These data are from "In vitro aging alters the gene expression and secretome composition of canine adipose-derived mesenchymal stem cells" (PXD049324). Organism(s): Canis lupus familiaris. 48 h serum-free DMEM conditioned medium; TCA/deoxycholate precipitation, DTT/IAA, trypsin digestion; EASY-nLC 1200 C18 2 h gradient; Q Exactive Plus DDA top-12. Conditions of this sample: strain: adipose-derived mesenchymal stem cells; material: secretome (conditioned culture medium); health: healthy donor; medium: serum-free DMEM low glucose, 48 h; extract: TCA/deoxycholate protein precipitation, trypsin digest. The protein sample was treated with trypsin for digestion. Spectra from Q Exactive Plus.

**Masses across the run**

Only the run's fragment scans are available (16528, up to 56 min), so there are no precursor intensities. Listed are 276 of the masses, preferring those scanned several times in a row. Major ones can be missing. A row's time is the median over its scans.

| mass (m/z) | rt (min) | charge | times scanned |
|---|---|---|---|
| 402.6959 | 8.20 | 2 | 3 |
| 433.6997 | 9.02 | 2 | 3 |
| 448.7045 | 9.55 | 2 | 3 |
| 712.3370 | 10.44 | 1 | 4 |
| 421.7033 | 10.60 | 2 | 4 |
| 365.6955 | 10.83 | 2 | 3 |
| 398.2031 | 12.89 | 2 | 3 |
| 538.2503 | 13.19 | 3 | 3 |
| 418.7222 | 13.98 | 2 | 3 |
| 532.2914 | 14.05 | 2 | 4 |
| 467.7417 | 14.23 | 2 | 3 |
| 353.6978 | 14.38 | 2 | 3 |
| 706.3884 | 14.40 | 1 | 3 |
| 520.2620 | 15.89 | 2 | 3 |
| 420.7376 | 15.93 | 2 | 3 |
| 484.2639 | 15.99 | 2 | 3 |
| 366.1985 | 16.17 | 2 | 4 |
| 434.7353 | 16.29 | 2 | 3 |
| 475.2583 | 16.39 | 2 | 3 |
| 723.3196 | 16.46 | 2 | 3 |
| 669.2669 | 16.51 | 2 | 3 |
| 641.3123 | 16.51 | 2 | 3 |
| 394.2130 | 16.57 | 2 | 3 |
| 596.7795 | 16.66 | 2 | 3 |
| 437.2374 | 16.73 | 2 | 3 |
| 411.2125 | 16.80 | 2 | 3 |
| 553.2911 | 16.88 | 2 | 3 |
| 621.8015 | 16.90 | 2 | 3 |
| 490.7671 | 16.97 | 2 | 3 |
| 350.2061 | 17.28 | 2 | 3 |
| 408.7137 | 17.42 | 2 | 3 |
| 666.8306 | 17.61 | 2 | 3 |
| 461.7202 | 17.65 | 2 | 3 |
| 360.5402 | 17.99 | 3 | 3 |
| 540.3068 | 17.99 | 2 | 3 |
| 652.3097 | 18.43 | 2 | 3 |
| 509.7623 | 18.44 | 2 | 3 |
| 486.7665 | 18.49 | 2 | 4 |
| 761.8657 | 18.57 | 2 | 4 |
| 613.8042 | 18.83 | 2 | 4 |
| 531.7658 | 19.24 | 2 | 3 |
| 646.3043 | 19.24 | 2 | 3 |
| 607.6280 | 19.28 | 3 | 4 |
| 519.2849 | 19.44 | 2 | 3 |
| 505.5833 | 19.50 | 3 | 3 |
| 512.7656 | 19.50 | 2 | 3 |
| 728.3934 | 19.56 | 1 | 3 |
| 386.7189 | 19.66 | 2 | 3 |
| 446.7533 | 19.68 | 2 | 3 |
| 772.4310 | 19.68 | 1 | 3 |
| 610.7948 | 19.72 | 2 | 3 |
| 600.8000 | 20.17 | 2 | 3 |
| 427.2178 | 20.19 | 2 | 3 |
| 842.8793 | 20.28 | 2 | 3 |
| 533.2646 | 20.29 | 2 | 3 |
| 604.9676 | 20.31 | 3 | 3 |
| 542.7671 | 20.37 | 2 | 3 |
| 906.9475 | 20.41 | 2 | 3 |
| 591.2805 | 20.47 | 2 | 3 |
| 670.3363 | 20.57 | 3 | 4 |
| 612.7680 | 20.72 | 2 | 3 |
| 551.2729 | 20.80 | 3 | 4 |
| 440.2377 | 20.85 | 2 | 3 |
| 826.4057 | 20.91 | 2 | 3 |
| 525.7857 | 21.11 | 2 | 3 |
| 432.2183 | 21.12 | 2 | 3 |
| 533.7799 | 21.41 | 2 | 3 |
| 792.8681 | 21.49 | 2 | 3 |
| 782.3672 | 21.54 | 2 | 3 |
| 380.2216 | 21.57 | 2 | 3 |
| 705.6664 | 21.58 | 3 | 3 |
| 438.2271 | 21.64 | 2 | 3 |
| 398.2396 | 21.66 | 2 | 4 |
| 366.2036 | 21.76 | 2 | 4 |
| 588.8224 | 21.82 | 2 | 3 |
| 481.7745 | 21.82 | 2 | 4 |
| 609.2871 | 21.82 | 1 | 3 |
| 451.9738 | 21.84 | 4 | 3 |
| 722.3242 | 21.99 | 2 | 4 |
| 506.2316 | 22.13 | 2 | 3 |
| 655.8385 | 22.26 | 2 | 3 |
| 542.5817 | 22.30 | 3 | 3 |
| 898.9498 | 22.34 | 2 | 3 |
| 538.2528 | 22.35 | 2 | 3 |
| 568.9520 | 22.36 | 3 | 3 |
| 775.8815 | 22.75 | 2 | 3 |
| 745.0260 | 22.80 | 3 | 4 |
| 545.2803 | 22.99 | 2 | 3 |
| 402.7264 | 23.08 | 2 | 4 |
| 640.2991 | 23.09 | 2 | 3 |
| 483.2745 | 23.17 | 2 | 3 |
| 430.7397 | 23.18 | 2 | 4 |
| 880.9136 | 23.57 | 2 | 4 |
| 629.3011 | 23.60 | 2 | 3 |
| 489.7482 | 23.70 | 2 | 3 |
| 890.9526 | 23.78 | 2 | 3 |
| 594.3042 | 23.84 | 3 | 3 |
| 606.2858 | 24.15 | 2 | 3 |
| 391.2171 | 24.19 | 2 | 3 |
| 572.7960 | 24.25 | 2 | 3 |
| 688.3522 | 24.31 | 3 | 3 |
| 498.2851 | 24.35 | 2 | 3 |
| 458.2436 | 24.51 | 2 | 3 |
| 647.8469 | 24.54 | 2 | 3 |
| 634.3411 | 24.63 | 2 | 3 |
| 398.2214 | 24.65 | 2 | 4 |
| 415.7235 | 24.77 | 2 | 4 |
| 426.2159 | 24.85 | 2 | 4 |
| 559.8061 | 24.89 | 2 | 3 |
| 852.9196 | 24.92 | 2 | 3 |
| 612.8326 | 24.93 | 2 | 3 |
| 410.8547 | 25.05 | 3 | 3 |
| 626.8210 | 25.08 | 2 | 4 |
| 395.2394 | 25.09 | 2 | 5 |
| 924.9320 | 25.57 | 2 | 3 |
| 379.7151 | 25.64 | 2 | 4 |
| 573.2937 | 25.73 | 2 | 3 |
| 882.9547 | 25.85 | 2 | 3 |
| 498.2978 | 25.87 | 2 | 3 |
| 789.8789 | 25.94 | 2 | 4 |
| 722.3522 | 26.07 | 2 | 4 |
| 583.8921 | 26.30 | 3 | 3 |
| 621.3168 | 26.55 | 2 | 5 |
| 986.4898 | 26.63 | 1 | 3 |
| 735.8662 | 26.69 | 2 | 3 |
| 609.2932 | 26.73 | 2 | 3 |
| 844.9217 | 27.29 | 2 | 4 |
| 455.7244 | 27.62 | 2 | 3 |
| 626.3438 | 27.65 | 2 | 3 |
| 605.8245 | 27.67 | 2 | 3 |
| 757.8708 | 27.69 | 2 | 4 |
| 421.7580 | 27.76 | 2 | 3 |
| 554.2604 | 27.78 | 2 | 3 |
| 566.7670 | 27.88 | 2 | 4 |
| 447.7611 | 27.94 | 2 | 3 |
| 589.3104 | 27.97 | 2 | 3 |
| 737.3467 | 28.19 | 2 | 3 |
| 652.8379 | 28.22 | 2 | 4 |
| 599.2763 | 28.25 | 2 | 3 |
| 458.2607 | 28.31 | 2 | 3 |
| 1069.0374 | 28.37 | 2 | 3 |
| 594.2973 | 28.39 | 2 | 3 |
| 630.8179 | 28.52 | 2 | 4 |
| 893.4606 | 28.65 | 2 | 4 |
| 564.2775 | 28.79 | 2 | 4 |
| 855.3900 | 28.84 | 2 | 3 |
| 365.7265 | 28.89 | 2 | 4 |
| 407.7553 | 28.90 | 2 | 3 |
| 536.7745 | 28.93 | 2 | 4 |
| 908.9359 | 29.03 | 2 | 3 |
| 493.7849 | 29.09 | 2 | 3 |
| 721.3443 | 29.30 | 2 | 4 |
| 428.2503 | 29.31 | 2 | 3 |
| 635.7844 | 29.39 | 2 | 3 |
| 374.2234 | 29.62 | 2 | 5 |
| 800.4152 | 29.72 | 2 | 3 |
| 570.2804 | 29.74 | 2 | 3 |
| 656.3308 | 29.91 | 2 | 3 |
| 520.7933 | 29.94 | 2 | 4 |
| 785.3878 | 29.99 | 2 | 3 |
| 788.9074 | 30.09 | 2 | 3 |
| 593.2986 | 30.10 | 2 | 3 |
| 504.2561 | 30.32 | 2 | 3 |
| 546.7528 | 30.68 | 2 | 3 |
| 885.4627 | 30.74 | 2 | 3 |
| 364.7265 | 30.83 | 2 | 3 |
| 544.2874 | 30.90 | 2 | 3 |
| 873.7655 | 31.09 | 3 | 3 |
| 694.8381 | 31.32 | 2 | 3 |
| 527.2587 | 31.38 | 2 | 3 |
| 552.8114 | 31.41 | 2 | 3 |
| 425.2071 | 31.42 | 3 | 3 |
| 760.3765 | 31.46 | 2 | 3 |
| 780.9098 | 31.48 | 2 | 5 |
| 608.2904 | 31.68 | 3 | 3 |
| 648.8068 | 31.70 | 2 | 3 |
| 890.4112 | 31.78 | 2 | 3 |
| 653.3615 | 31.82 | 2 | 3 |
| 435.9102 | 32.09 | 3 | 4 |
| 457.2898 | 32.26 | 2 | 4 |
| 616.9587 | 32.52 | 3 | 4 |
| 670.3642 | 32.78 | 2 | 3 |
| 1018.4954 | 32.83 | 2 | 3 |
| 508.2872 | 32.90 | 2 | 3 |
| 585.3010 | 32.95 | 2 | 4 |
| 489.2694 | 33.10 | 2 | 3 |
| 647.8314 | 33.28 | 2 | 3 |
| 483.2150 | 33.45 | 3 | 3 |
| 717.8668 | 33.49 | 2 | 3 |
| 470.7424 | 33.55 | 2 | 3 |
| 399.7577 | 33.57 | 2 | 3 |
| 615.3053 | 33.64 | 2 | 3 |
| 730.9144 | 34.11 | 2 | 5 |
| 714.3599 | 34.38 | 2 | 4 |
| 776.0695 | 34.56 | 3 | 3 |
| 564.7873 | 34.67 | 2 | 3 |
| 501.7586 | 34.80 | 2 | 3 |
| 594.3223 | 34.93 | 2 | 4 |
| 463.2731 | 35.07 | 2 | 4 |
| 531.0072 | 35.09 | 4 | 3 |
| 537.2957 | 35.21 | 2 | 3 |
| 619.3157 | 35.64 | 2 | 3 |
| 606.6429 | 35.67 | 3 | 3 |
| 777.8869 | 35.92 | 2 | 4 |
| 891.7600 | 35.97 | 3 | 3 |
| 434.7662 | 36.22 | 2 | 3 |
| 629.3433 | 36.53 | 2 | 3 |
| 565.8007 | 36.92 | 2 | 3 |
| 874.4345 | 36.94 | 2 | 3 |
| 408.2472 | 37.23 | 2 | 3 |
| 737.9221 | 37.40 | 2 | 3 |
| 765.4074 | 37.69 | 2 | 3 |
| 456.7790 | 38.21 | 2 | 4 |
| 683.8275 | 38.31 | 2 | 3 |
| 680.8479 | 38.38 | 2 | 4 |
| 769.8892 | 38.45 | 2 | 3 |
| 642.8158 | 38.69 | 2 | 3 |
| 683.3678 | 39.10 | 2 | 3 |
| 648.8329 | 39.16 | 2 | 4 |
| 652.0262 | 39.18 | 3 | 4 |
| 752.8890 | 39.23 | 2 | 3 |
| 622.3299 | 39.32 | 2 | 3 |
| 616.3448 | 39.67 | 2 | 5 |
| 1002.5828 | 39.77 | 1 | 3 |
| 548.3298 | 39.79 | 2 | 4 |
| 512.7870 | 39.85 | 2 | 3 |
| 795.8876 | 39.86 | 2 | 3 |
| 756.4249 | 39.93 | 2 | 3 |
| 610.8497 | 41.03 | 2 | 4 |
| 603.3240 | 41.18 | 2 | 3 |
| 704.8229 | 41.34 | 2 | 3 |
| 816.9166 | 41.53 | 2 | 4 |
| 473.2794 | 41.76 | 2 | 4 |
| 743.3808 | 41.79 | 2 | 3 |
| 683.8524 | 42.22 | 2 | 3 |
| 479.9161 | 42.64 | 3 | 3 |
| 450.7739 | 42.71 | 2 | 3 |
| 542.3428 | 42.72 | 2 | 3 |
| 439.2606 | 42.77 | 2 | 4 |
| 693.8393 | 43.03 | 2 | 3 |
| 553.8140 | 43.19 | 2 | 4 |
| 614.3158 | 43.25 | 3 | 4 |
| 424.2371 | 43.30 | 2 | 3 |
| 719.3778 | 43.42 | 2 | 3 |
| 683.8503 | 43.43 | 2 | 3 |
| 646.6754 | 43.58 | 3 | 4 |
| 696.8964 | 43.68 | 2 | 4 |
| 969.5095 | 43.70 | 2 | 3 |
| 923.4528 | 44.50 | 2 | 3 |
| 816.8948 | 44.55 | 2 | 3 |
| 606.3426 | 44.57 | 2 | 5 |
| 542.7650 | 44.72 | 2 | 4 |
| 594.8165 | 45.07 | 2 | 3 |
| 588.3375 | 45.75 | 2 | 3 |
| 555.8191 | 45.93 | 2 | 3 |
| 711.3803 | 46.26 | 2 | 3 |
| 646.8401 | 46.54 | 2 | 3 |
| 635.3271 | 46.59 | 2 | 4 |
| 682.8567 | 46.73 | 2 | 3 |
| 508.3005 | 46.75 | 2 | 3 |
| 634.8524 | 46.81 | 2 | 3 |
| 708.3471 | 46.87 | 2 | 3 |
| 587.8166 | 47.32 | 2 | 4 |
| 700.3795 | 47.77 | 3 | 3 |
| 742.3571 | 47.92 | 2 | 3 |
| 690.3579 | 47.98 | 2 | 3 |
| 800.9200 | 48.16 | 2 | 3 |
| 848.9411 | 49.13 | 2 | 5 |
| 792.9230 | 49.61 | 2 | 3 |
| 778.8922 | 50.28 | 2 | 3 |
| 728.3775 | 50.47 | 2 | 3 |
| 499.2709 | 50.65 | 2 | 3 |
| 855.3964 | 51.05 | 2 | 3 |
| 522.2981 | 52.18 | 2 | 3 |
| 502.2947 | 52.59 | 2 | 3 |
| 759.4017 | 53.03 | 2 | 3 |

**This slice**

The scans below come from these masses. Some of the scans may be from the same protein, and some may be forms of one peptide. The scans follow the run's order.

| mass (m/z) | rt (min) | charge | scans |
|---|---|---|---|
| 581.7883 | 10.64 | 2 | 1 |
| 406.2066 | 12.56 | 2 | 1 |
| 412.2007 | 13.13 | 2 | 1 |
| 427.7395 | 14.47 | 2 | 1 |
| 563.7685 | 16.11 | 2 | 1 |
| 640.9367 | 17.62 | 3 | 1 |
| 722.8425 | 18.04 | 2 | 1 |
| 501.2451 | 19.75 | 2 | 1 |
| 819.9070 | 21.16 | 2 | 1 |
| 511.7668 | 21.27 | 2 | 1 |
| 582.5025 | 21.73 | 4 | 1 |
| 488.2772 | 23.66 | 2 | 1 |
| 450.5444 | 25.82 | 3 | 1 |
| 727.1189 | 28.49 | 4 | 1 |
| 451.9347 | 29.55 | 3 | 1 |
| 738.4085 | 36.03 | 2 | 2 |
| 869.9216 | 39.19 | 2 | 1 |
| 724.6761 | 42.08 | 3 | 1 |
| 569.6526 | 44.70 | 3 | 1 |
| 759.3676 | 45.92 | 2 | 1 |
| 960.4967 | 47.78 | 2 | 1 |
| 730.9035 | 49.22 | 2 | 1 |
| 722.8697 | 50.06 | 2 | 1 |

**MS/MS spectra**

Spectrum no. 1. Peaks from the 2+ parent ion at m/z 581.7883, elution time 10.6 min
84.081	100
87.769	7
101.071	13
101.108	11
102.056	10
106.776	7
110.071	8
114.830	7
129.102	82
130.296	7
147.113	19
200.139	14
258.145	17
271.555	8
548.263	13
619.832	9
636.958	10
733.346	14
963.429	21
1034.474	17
Fragment assignments: 147.11 y1 +K, 548.26 y5, 733.35 y7 +GQ, 963.43 y9 +TE, 1034.47 y10 +A, 200.14 b2 +KA, 129.10 y1-H2O, 258.15 y2-NH3, 101.11 a1, 84.08 immonium K-NH3, 101.07 immonium Q, 102.06 immonium E
Match: KATEGQGSEQK (very high)

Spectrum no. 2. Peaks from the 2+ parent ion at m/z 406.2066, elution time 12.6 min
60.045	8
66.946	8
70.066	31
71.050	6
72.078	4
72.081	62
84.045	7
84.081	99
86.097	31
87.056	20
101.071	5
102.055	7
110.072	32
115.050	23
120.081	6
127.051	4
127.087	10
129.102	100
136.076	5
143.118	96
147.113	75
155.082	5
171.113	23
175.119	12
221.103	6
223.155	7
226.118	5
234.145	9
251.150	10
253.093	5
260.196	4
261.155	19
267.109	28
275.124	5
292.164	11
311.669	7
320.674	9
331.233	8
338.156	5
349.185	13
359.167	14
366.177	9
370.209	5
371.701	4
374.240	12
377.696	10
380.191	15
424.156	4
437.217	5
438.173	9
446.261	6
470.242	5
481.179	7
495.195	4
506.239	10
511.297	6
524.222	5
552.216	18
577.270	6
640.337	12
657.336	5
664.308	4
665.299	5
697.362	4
Fragment assignments: 147.11 y1 +K, 260.20 y2 +L, 331.23 y3 +A, 446.26 y4 +D, 292.16 y5++ +H, 640.34 y6 +G, 320.67 y6++, 697.36 y7 +G, 349.19 y7++, 377.70 y8++ +G, 115.05 b2 +GG, 481.18 b6, 552.22 b7 +A, 665.30 b8 +L, 129.10 y1-H2O, 311.67 y6-H2O++, 87.06 a2, 524.22 a7, 437.22 HDAL internal, 84.08 immonium K-NH3, 86.10 immonium L/I, 110.07 immonium H
Match: GGGGHDALK (very high)

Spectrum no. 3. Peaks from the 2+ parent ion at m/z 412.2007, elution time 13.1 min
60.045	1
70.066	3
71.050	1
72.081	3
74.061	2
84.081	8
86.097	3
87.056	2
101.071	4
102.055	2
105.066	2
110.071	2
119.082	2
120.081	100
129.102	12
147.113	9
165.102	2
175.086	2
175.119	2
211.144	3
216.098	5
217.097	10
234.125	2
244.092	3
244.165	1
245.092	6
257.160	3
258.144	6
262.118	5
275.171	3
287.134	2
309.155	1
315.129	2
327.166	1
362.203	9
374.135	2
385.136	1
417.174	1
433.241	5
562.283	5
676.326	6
Fragment assignments: 147.11 y1 +K, 275.17 y2 +Q, 362.20 y3 +S, 433.24 y4 +A, 562.28 y5 +E, 676.33 y6 +N, 262.12 b2 +FN, 129.10 y1-H2O, 257.16 y2-H2O, 258.14 y2-NH3, 245.09 b2-NH3, 374.14 b3-NH3, 234.13 a2, 216.10 SQ internal, 244.09 NE internal, 287.13 ASQ internal, 315.13 NEA internal, 60.05 immonium S, 84.08 immonium K-NH3, 87.06 immonium N, 101.07 immonium Q, 102.06 immonium E, 120.08 immonium F
Match: FNEASQK (very high)

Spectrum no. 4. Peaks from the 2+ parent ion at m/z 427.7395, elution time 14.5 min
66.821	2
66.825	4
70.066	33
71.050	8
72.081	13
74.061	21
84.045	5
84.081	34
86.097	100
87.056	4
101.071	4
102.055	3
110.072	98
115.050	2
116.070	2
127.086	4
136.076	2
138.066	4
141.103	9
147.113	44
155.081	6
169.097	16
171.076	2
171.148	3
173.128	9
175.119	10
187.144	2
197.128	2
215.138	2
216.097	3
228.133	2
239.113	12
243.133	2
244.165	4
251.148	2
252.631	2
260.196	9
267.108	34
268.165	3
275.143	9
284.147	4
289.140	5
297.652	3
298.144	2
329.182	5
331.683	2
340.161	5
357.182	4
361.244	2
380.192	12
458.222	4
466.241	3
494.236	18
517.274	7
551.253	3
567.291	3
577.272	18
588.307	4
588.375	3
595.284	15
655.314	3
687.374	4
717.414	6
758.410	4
Fragment assignments: 147.11 y1 +K, 260.20 y2 +I, 361.24 y3 +T, 588.38 y5 +IN, 717.41 y6 +E, 267.11 b2 +HE, 380.19 b3 +I, 494.24 b4 +N, 595.28 b5 +T, 298.14 b5++, 577.27 b5-H2O, 289.14 b5-H2O++, 239.11 a2, 466.24 a4, 567.29 a5, 187.14 TI-CO internal, 197.13 TI-H2O internal, 215.14 TI internal, 216.10 NT internal, 228.13 IN internal, 243.13 EI internal, 329.18 INT internal, 458.22 EINT internal, 74.06 immonium T, 84.05 immonium E-H2O, 84.08 immonium K-NH3, 86.10 immonium L/I, 87.06 immonium N, 102.06 immonium E, 110.07 immonium H
Match: HEINTIK (very high)

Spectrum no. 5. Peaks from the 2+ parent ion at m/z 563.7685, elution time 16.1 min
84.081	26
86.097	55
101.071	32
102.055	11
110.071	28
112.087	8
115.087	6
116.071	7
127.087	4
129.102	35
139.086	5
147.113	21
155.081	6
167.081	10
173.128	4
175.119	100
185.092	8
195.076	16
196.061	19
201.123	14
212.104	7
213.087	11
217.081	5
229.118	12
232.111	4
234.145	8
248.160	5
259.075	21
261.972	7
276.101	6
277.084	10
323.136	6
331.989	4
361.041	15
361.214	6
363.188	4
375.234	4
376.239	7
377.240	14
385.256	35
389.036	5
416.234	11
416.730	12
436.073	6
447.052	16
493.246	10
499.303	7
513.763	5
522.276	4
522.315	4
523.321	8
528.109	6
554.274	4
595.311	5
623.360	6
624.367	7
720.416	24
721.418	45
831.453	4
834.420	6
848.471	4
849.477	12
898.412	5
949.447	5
Fragment assignments: 147.11 y1 +K, 595.31 y5, 898.41 y8 +SSE, 229.12 b2 +LD, 129.10 y1-H2O, 834.42 y8-CH4SO, 949.45 y9-CH4SO, 201.12 a2, 84.08 immonium K-NH3, 86.10 immonium L/I, 102.06 immonium E
Match: LDSSETTM(ox)VK (high)

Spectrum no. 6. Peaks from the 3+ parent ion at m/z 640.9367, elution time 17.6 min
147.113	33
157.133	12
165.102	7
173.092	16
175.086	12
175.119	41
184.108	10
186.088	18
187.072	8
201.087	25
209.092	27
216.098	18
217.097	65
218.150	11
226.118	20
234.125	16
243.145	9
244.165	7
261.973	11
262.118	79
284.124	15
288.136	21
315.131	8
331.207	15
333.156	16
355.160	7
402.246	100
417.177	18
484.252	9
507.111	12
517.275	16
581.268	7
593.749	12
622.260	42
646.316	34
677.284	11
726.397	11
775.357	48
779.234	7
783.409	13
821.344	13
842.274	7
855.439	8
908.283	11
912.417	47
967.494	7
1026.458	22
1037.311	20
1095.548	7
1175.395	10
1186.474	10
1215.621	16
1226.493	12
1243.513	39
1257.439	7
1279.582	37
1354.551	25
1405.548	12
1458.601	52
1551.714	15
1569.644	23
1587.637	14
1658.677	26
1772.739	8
Fragment assignments: none made
Match: no peptide assigned

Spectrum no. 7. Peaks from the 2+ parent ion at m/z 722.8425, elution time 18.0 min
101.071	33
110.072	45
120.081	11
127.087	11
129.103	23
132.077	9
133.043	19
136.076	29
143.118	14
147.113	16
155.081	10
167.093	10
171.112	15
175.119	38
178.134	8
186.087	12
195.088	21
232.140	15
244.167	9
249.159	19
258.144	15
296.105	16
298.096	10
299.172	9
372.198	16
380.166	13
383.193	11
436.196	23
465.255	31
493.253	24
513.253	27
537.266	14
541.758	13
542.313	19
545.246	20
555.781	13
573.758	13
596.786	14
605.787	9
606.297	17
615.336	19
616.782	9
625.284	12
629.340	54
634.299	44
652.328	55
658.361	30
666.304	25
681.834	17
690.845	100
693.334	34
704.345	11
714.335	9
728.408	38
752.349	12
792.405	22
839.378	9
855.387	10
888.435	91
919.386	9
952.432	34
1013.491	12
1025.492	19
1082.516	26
Fragment assignments: 175.12 y1 +R, 232.14 y2 +G, 436.20 y4 +GM(ox), 606.30 y6 +GI, 693.33 y7 +S, 792.41 y8 +V, 952.43 y9 +C(cam), 545.25 y10++ +H, 573.76 y11++ +G, 666.30 y13++ +GQ, 171.11 b2 +IG, 299.17 b3 +Q, 493.25 b5 +GH, 752.35 b7 +C(cam)V, 839.38 b8 +S, 372.20 y4-CH4SO, 629.34 y7-CH4SO, 728.41 y8-CH4SO, 888.44 y9-CH4SO, 1025.49 y10-CH4SO, 513.25 y10-CH4SO++, 1082.52 y11-CH4SO, 541.76 y11-CH4SO++, 634.30 y13-CH4SO++, 143.12 a2, 465.26 a5, 690.85 precursor-CH4SO++, 714.34 precursor-NH3++, 258.14 SGI internal, 380.17 GQGH internal, 101.07 immonium Q, 110.07 immonium H, 133.04 immonium C(cam)
Match: IGQGHC(cam)VSGIGM(ox)GR (very high)

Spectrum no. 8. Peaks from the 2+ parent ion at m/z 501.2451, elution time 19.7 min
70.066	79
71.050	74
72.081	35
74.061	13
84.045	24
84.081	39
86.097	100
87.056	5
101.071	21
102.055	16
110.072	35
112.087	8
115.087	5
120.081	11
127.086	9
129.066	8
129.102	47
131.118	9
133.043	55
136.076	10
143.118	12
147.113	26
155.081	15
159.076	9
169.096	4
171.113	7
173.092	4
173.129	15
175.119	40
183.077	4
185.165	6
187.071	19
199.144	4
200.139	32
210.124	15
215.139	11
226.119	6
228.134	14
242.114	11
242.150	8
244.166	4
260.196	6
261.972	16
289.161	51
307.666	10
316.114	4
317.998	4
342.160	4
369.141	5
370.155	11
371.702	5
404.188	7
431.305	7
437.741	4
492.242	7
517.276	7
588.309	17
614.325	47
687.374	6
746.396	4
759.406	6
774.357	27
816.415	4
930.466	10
Fragment assignments: 175.12 y1 +R, 289.16 y2 +N, 404.19 y3 +D, 517.28 y4 +L, 614.33 y5 +P, 307.67 y5++, 774.36 y6 +C(cam), 228.13 b2 +QV, 210.12 b2-H2O, 370.16 b3-H2O, 101.07 a1, 200.14 a2, 492.24 precursor-H2O++, 70.07 immonium P, 72.08 immonium V, 84.05 immonium Q-NH3, 86.10 immonium L/I, 87.06 immonium N, 112.09 immonium R-NH3, 133.04 immonium C(cam)
Match: QVC(cam)PLDNR (very high)

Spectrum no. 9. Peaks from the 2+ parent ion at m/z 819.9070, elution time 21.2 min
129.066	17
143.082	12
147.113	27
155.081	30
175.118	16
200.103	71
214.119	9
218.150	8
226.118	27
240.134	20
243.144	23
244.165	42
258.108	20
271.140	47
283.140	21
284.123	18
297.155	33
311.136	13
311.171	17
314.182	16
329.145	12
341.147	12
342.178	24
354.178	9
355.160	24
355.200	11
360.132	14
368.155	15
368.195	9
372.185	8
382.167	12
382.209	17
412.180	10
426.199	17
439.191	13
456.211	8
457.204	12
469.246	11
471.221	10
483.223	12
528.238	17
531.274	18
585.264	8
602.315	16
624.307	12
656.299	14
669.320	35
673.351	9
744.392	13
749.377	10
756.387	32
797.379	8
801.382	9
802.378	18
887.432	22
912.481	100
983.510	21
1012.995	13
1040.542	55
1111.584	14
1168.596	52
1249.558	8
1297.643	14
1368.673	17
Fragment assignments: 147.11 y1 +K, 244.17 y2 +P, 531.27 y5 +SAE, 602.32 y6 +A, 673.35 y7 +A, 744.39 y8 +A, 912.48 y10 +PA, 983.51 y11 +A, 1040.54 y12 +G, 1111.58 y13 +A, 1168.60 y14 +G, 1297.64 y15 +E, 1368.67 y16 +A, 129.07 b2 +GA, 200.10 b3 +A, 271.14 b4 +A, 342.18 b5 +A, 471.22 b6 +E, 528.24 b7 +G, 656.30 b9 +AG, 355.20 y3-H2O, 243.14 a4, 314.18 a5, 143.08 AA internal, 214.12 AAA internal, 226.12 GAP internal, 240.13 APA internal, 258.11 AEG internal, 297.16 AGAP internal, 311.17 APAA internal, 329.15 AAEG internal, 382.21 PAAAA internal
Match: GAAAAEGAGAPAAAASAEPK (very high)

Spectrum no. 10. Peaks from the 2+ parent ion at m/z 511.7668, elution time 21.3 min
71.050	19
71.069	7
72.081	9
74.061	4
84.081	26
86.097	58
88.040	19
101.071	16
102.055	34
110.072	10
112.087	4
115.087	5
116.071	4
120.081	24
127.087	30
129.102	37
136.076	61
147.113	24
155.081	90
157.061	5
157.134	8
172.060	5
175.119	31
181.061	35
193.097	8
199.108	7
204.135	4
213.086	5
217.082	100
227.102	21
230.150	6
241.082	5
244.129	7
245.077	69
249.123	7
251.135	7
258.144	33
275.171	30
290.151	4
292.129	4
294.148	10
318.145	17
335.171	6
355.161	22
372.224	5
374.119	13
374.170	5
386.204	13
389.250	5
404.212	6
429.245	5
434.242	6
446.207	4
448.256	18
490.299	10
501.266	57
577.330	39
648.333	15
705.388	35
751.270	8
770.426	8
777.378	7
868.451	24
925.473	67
Fragment assignments: 175.12 y1 +R, 389.25 y3 +LT, 490.30 y4 +T, 577.33 y5 +S, 705.39 y6 +Q, 868.45 y7 +Y, 925.47 y8 +G, 155.08 b2 +PG, 318.15 b3 +Y, 446.21 b4 +Q, 372.22 y3-NH3, 127.09 a2, 290.15 a3, 74.06 immonium T, 86.10 immonium L/I, 101.07 immonium Q, 112.09 immonium R-NH3, 136.08 immonium Y
Match: PGYQSTLTR (very high)

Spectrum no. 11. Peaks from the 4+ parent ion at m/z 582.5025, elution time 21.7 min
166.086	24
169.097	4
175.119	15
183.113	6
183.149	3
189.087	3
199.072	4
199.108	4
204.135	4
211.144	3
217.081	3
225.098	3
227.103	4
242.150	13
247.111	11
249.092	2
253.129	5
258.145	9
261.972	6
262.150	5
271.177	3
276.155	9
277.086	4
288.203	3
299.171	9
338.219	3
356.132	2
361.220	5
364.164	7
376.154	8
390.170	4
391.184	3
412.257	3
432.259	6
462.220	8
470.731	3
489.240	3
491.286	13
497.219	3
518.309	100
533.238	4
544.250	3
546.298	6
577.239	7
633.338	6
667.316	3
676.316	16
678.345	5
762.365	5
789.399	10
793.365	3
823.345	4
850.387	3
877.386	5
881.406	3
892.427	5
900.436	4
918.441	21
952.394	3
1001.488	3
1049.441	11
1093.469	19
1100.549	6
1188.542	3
Fragment assignments: 175.12 y1 +R, 262.15 y2 +S, 361.22 y3 +V, 432.26 y4 +A, 546.30 y5 +N, 633.34 y6 +S, 793.37 y7 +C(cam), 850.39 y8 +G, 470.73 b8++, 544.25 b9++ +M(ox), 1188.54 b10 +T, 462.22 b8-NH3++
Match: PKHEFSVDM(ox)TC(cam)EGC(cam)SNAVSR (high)
Probable second peptide in the scan: VM(ox)EIVDADEK/2 at m/z 582.78, with 247.11 b2, 276.16 y2, 376.15 b3, 391.18 y3, 489.24 b4, 676.32 y6, 789.40 y7, 918.44 y8

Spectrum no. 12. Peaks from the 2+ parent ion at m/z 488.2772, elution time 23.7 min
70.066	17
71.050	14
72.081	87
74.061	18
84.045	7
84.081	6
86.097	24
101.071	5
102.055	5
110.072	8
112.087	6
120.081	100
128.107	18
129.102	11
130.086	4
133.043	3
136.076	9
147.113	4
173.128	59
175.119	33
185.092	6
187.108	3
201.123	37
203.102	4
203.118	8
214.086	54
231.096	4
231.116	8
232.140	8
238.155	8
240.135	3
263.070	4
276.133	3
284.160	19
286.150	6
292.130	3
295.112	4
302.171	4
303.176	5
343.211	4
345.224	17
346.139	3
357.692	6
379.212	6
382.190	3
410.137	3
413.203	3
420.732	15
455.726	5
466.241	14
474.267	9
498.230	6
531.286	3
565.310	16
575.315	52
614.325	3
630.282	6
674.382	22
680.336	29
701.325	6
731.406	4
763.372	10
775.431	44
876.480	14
Fragment assignments: 175.12 y1 +R, 232.14 y2 +G, 345.22 y3 +I, 474.27 y4 +E, 575.32 y5 +T, 674.38 y6 +V, 775.43 y7 +T, 876.48 y8 +T, 201.12 b2 +VT, 302.17 b3 +T, 379.21 y7-H2O++, 284.16 b3-H2O, 173.13 a2, 185.09 TT-H2O internal, 203.10 TT internal, 231.10 TE internal, 72.08 immonium V, 74.06 immonium T, 84.05 immonium E-H2O, 86.10 immonium L/I, 102.06 immonium E, 112.09 immonium R-NH3
Match: VTTVTEIGR (very high)

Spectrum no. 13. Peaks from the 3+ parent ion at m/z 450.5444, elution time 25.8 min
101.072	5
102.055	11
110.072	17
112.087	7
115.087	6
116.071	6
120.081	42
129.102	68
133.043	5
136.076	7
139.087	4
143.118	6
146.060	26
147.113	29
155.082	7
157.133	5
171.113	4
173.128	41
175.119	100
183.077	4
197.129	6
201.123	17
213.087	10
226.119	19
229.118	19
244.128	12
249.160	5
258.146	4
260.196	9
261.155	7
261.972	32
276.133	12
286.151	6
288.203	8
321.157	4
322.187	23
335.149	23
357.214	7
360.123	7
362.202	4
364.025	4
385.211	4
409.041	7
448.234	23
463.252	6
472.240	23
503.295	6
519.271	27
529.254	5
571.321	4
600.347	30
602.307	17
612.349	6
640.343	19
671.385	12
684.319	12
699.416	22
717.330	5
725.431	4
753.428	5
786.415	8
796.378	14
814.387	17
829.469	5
Fragment assignments: 175.12 y1 +R, 335.15 y2 +C(cam), 448.23 y3 +L, 519.27 y4 +A, 244.13 b2 +DK, 357.21 b3 +L, 472.24 b4 +D, 684.32 b6 +PD, 602.31 y5-CH4SO, 717.33 y6-CH4SO, 814.39 y7-CH4SO, 226.12 b2-H2O, 360.12 PDM(ox) internal, 112.09 immonium R-NH3, 133.04 immonium C(cam)
Match: DKLDPDM(ox)ALC(cam)R (very high)
Probable second peptide in the scan: LDAPTNLR/2 at m/z 450.25, with 229.12 b2, 288.20 y2, 503.30 y4, 600.35 y5, 671.39 y6, 786.42 y7

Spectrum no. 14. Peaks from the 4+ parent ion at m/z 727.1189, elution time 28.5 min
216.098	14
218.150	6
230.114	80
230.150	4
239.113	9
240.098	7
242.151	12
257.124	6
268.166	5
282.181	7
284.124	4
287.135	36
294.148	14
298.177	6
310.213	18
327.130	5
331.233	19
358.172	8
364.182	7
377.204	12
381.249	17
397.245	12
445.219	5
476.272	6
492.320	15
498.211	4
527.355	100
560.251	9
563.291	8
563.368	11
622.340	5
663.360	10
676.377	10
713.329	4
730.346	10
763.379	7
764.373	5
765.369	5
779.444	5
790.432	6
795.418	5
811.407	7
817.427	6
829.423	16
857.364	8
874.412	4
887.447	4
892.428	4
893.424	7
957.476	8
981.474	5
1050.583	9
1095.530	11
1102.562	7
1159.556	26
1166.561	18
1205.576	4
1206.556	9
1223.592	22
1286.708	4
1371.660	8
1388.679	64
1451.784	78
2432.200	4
Fragment assignments: 377.20 y3 +TEK, 476.27 y4 +V, 790.43 y7 +SQV, 1050.58 y9 +FI, 1286.71 y11 +HV, 242.15 b2 +IQ, 2432.20 y21-NH3, 1371.66 b24-NH3++
Match: IQSQQGAEQQQQQHHVFISQVVTEK (high)

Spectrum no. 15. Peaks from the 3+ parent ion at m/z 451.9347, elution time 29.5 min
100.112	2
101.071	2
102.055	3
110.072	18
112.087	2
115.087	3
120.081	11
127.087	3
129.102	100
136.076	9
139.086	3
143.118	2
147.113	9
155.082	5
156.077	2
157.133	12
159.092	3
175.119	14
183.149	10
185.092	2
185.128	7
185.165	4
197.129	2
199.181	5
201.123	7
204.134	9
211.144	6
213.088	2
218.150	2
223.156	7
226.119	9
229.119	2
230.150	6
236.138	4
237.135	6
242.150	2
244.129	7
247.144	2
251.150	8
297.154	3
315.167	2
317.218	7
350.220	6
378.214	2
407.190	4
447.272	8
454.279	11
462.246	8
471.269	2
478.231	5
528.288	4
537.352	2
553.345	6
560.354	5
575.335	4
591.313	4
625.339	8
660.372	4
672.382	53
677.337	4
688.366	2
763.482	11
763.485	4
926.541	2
Fragment assignments: 147.11 y1 +K, 204.13 y2 +G, 317.22 y3 +I, 454.28 y4 +H, 553.35 y5 +V, 763.48 y7 +PI, 926.54 y8 +Y, 185.13 b2 +LA, 591.31 b5 +DKY, 688.37 b6 +P, 129.10 y1-H2O, 157.13 a2, 660.37 a6, 315.17 ADK internal, 350.22 IVH internal, 407.19 DKY internal, 447.27 PIVH internal, 478.23 ADKY internal, 560.35 PIVHI internal, 110.07 immonium H, 136.08 immonium Y
Match: LADKYPIVHIGK (very high)

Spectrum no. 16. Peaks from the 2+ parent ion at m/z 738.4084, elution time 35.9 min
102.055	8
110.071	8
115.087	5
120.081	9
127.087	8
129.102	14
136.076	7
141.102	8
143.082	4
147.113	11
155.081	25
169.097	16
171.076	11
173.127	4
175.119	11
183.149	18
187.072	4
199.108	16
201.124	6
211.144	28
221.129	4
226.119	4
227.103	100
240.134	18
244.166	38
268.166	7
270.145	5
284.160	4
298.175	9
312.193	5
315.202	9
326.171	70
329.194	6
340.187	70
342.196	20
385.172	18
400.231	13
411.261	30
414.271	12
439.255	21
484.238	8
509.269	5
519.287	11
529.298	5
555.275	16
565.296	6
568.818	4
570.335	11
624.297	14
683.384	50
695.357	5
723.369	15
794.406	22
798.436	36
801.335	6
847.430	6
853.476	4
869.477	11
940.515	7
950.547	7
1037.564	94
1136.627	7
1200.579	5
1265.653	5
Fragment assignments: 147.11 y1 +K, 244.17 y2 +P, 315.20 y3 +A, 414.27 y4 +V, 529.30 y5 +D, 798.44 y8 +PTA, 869.48 y9 +A, 940.52 y10 +A, 1037.56 y11 +P, 519.29 y11++, 1136.63 y12 +V, 568.82 y12++, 211.14 b2 +IP, 340.19 b3 +E, 439.26 b4 +V, 129.10 y1-H2O, 298.18 y3-NH3, 183.15 a2, 312.19 a3, 411.26 a4, 115.09 AA-CO internal, 141.10 PA-CO internal, 143.08 AA internal, 169.10 PA internal, 187.07 AD internal, 199.11 PT internal, 227.10 PE internal, 240.13 PAA internal, 268.17 VPA internal, 270.15 APT internal, 326.17 PEV internal, 385.17 PTAD internal, 484.24 PTADV internal, 509.27 PAAPTA internal, 555.28 PTADVA internal, 565.30 PEVPAA internal, 102.06 immonium E
Match: IPEVPAAPTADVAPK (very high)

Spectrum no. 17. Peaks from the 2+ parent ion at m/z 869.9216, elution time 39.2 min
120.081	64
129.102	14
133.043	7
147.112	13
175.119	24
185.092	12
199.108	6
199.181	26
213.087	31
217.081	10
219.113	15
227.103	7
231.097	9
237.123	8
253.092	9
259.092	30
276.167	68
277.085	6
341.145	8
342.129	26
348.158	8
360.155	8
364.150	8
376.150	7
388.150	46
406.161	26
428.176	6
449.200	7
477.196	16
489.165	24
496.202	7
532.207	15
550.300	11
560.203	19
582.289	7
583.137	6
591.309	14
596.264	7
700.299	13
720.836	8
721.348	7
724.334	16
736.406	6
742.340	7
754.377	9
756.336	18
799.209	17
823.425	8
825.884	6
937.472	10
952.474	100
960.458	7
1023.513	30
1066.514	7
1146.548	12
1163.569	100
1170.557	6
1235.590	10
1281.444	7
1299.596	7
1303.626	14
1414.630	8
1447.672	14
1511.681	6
Fragment assignments: 147.11 y1 +K, 550.30 y4 +QQF, 736.41 y6 +SV, 823.43 y7 +S, 937.47 y8 +N, 1066.51 y9 +E, 1163.57 y10 +P, 582.29 y10++, 259.09 b2 +EE, 406.16 b3 +F, 477.20 b4 +A, 129.10 y1-H2O, 1146.55 y10-NH3, 388.15 b3-H2O, 1299.60 b12-H2O, 231.10 a2, 449.20 a4, 341.15 PEN internal, 348.16 EFA internal, 428.18 PENS internal, 120.08 immonium F
Match: EEFAVPENSSVQQFK (very high)

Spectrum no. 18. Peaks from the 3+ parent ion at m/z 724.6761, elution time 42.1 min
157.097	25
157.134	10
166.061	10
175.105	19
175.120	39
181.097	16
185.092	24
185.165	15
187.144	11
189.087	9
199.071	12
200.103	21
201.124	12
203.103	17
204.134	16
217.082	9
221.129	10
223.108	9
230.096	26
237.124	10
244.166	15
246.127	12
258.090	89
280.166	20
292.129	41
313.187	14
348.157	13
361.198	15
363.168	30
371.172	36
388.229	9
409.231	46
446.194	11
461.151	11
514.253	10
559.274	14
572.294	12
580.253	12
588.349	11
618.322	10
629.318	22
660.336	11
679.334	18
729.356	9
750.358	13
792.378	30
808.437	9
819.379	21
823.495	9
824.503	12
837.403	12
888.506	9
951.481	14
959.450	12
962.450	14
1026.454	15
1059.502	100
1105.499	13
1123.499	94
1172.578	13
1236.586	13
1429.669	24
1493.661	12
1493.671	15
Fragment assignments: 175.12 y1 +R, 409.23 y3 +PH, 572.29 y4 +Y, 629.32 y5 +G, 792.38 y6 +Y, 1026.45 y8 +SM(ox), 1123.50 y9 +P, 1236.59 y10 +L, 1493.67 y12 +PC(cam), 203.10 b2 +TT, 962.45 y8-CH4SO, 1059.50 y9-CH4SO, 1105.50 y9-H2O, 1429.67 y12-CH4SO, 185.09 b2-H2O, 348.16 b3-H2O, 660.34 b6-H2O, 175.11 a2, 313.19 QAL internal, 363.17 YQA internal, 371.17 LPC(cam) internal
Match: TTYQALPC(cam)LPSM(ox)YGYPHR isolated at M+1 (very high)

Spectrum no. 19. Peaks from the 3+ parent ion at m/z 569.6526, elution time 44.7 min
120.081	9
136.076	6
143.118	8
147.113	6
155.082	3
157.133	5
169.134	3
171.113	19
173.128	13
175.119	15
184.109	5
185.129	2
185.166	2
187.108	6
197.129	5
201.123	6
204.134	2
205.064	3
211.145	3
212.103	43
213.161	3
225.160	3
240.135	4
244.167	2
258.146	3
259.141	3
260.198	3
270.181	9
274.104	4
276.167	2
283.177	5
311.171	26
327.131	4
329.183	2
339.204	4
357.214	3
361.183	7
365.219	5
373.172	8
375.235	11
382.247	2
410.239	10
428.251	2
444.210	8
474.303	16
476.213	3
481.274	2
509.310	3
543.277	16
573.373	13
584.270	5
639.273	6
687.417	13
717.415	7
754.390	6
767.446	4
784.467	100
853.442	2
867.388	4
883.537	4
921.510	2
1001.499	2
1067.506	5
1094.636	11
Fragment assignments: none made
Match: unassigned

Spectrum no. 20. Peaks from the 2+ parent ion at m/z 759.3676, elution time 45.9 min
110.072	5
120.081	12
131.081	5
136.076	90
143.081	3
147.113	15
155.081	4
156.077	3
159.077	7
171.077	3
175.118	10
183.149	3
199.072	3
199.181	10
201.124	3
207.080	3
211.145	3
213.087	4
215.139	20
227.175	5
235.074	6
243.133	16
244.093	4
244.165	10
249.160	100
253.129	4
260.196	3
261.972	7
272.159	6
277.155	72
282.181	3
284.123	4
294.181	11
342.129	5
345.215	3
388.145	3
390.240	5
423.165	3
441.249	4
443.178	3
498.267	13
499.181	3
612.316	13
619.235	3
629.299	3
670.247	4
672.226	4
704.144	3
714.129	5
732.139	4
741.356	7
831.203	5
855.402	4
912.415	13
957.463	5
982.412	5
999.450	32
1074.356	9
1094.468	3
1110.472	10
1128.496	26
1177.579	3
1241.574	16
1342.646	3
Fragment assignments: 147.11 y1 +K, 294.18 y2 +F, 441.25 y3 +F, 498.27 y4 +G, 612.32 y5 +N, 741.36 y6 +E, 855.40 y7 +N, 912.42 y8 +G, 999.45 y9 +S, 1128.50 y10 +E, 1241.57 y11 +I, 277.16 b2 +YL, 390.24 b3 +I, 982.41 y9-NH3, 1110.47 y10-H2O, 249.16 a2, 199.18 LI-CO internal, 215.14 IE-CO internal, 227.18 LI internal, 243.13 IE internal, 244.09 NE internal, 388.15 ESGN internal, 120.08 immonium F, 136.08 immonium Y
Match: YLIESGNENGFFK (very high)

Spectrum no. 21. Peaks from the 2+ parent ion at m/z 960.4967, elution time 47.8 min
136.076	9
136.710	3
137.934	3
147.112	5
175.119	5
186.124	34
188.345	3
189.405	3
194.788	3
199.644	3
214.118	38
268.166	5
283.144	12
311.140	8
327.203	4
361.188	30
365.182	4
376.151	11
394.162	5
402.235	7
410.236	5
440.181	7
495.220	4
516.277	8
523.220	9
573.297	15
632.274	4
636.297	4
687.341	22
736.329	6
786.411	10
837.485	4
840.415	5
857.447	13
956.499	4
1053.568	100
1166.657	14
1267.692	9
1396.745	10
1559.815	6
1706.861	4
Fragment assignments: 147.11 y1 +K, 402.24 y4 +GPT, 516.28 y5 +N, 573.30 y6 +G, 687.34 y7 +N, 786.41 y8 +V, 857.45 y9 +A, 1053.57 y11 +PV, 1166.66 y12 +L, 1267.69 y13 +T, 1396.75 y14 +E, 1559.82 y15 +Y, 1706.86 y16 +F, 214.12 b2 +NV, 361.19 b3 +F, 327.20 y3-H2O, 840.42 y9-NH3, 736.33 b6-H2O, 186.12 a2, 268.17 PVA internal, 283.14 FY-CO internal, 311.14 FY internal, 376.15 YET-H2O internal, 394.16 YET internal, 440.18 FYE internal, 136.08 immonium Y
Match: NVFYETLPVAVNGNGPTK (very high)

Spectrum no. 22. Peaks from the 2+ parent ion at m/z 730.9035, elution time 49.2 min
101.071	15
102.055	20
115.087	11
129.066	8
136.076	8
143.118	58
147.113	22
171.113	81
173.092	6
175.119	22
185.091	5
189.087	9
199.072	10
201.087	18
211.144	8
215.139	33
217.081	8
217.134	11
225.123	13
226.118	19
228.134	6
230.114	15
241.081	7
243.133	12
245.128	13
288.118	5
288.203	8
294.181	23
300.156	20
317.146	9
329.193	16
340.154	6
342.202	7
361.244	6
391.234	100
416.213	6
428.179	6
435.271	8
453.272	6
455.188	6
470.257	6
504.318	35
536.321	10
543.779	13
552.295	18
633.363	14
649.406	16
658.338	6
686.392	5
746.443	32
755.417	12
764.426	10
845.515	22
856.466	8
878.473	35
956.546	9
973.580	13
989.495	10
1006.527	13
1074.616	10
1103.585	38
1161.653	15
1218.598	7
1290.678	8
Fragment assignments: 147.11 y1 +K, 294.18 y2 +F, 391.23 y3 +P, 504.32 y4 +L, 633.36 y5 +E, 746.44 y6 +L, 845.52 y7 +V, 973.58 y8 +Q, 1074.62 y9 +T, 1161.65 y10 +S, 171.11 b2 +VA, 300.16 b3 +E, 956.55 y8-NH3, 143.12 a2, 173.09 AE-CO internal, 189.09 ST internal, 199.07 ES-H2O internal, 201.09 AE internal, 211.14 LP internal, 215.14 LE-CO internal, 217.08 ES internal, 217.13 PF-CO internal, 225.12 LE-H2O internal, 228.13 QV internal, 230.11 TQ internal, 243.13 LE internal, 245.13 PF internal, 288.12 AES internal, 317.15 STQ internal, 342.20 VLE internal, 416.21 STQV internal, 453.27 LELP internal, 470.26 QVLE internal, 101.07 immonium Q, 102.06 immonium E
Match: VAESTQVLELPFK (very high)

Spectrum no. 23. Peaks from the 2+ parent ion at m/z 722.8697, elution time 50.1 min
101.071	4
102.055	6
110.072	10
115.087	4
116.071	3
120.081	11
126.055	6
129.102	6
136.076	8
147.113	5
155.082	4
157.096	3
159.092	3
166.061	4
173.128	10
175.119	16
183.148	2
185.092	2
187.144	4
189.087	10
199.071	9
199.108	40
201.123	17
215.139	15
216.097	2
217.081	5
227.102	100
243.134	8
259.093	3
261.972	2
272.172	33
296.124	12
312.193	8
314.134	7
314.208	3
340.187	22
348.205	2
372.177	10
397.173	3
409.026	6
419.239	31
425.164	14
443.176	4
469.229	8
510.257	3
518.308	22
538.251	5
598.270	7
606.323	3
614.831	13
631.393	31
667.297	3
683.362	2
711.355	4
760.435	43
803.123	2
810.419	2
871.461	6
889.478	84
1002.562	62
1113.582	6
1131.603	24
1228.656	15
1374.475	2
Fragment assignments: 175.12 y1 +R, 272.17 y2 +P, 419.24 y3 +F, 518.31 y4 +V, 631.39 y5 +I, 760.44 y6 +E, 889.48 y7 +E, 1002.56 y8 +I, 1131.60 y9 +E, 1228.66 y10 +P, 614.83 y10++, 217.08 b2 +ES, 314.13 b3 +P, 443.18 b4 +E, 871.46 y7-H2O, 606.32 y10-NH3++, 199.07 b2-H2O, 296.12 b3-H2O, 425.16 b4-H2O, 538.25 b5-H2O, 667.30 b6-H2O, 102.06 a1, 189.09 a2, 157.10 SP-CO internal, 185.09 SP internal, 199.11 PE-CO internal, 215.14 EI-CO internal, 227.10 PE internal, 243.13 EI internal, 259.09 EE internal, 340.19 PEI internal, 372.18 EIE internal, 469.23 PEIE internal, 598.27 PEIEE internal, 711.36 PEIEEI internal, 120.08 immonium F
Match: ESPEIEEIVFPR (very high)

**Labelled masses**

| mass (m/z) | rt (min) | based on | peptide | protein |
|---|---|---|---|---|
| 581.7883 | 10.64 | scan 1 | KATEGQGSEQK | SERPINC1 of Bos taurus, a contaminant |
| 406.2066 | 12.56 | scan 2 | GGGGHDALK | FBN1 |
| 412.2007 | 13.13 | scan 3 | FNEASQK | FBN1 |
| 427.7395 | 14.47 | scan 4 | HEINTIK | PLOD2 |
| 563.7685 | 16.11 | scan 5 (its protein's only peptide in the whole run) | LDSSETTM(ox)VK | SAE1 (rests on one peptide) |
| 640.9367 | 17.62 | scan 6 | unlabelled | - |
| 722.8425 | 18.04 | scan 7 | IGQGHC(cam)VSGIGM(ox)GR | FBN1 |
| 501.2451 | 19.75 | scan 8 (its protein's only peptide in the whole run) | QVC(cam)PLDNR | RBX1 (rests on one peptide) |
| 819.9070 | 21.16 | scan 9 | GAAAAEGAGAPAAAASAEPK | UBQLN1 |
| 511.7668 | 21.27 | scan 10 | PGYQSTLTR | FBN1 |
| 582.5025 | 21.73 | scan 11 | PKHEFSVDM(ox)TC(cam)EGC(cam)SNAVSR | ATOX1 |
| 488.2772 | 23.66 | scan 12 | VTTVTEIGR | COPA |
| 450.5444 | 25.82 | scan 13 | DKLDPDM(ox)ALC(cam)R | PLOD2 |
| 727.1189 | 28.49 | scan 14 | IQSQQGAEQQQQQHHVFISQVVTEK | SEC31A |
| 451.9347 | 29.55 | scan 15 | LADKYPIVHIGK | PLOD2 |
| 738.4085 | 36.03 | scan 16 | IPEVPAAPTADVAPK | Septin 9 (A0A8C0M3Q5) |
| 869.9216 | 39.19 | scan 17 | EEFAVPENSSVQQFK | UBQLN1 |
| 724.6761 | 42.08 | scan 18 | TTYQALPC(cam)LPSM(ox)YGYPHR isolated at M+1 | COPA |
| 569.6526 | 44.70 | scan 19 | unlabelled | - |
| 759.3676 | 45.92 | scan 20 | YLIESGNENGFFK | FBN1 |
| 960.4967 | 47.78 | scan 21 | NVFYETLPVAVNGNGPTK | PLOD2 |
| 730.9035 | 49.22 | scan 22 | VAESTQVLELPFK | SERPINC1 of Bos taurus, a contaminant |
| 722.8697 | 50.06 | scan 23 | ESPEIEEIVFPR | CDH2 |

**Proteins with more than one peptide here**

- Scans 1 and 22: 2 peptides of Antithrombin-III (SERPINC1, P41361, Bos taurus), a common contaminant. These scans cover residues 62-72 and 296-308 of its 465 residues.
- Scans 2, 3, 7, 10 and 20: 5 peptides of Fibrillin-1 (FBN1, A0A8C0T391). These scans cover residues 46-54, 279-285, 517-525, 2681-2694 and 2793-2805 of its 2871 residues.
- Scans 4, 13, 15 and 21: 4 peptides of Procollagen-lysine,2-oxoglutarate 5-dioxygenase 2 (PLOD2, A0A8C0QGQ1). These scans cover residues 158-169, 250-267, 360-366 and 493-503 of its 766 residues.
- Scans 9 and 17: 2 peptides of Ubiquilin 1 (UBQLN1, A0A8P0S7N3). These scans cover residues 16-35 and 48-62 of its 637 residues.
- Scans 12 and 18: 2 peptides of Coatomer subunit alpha (COPA, A0A8C0NMP0). These scans cover residues 977-994 and 1212-1220 of its 1233 residues.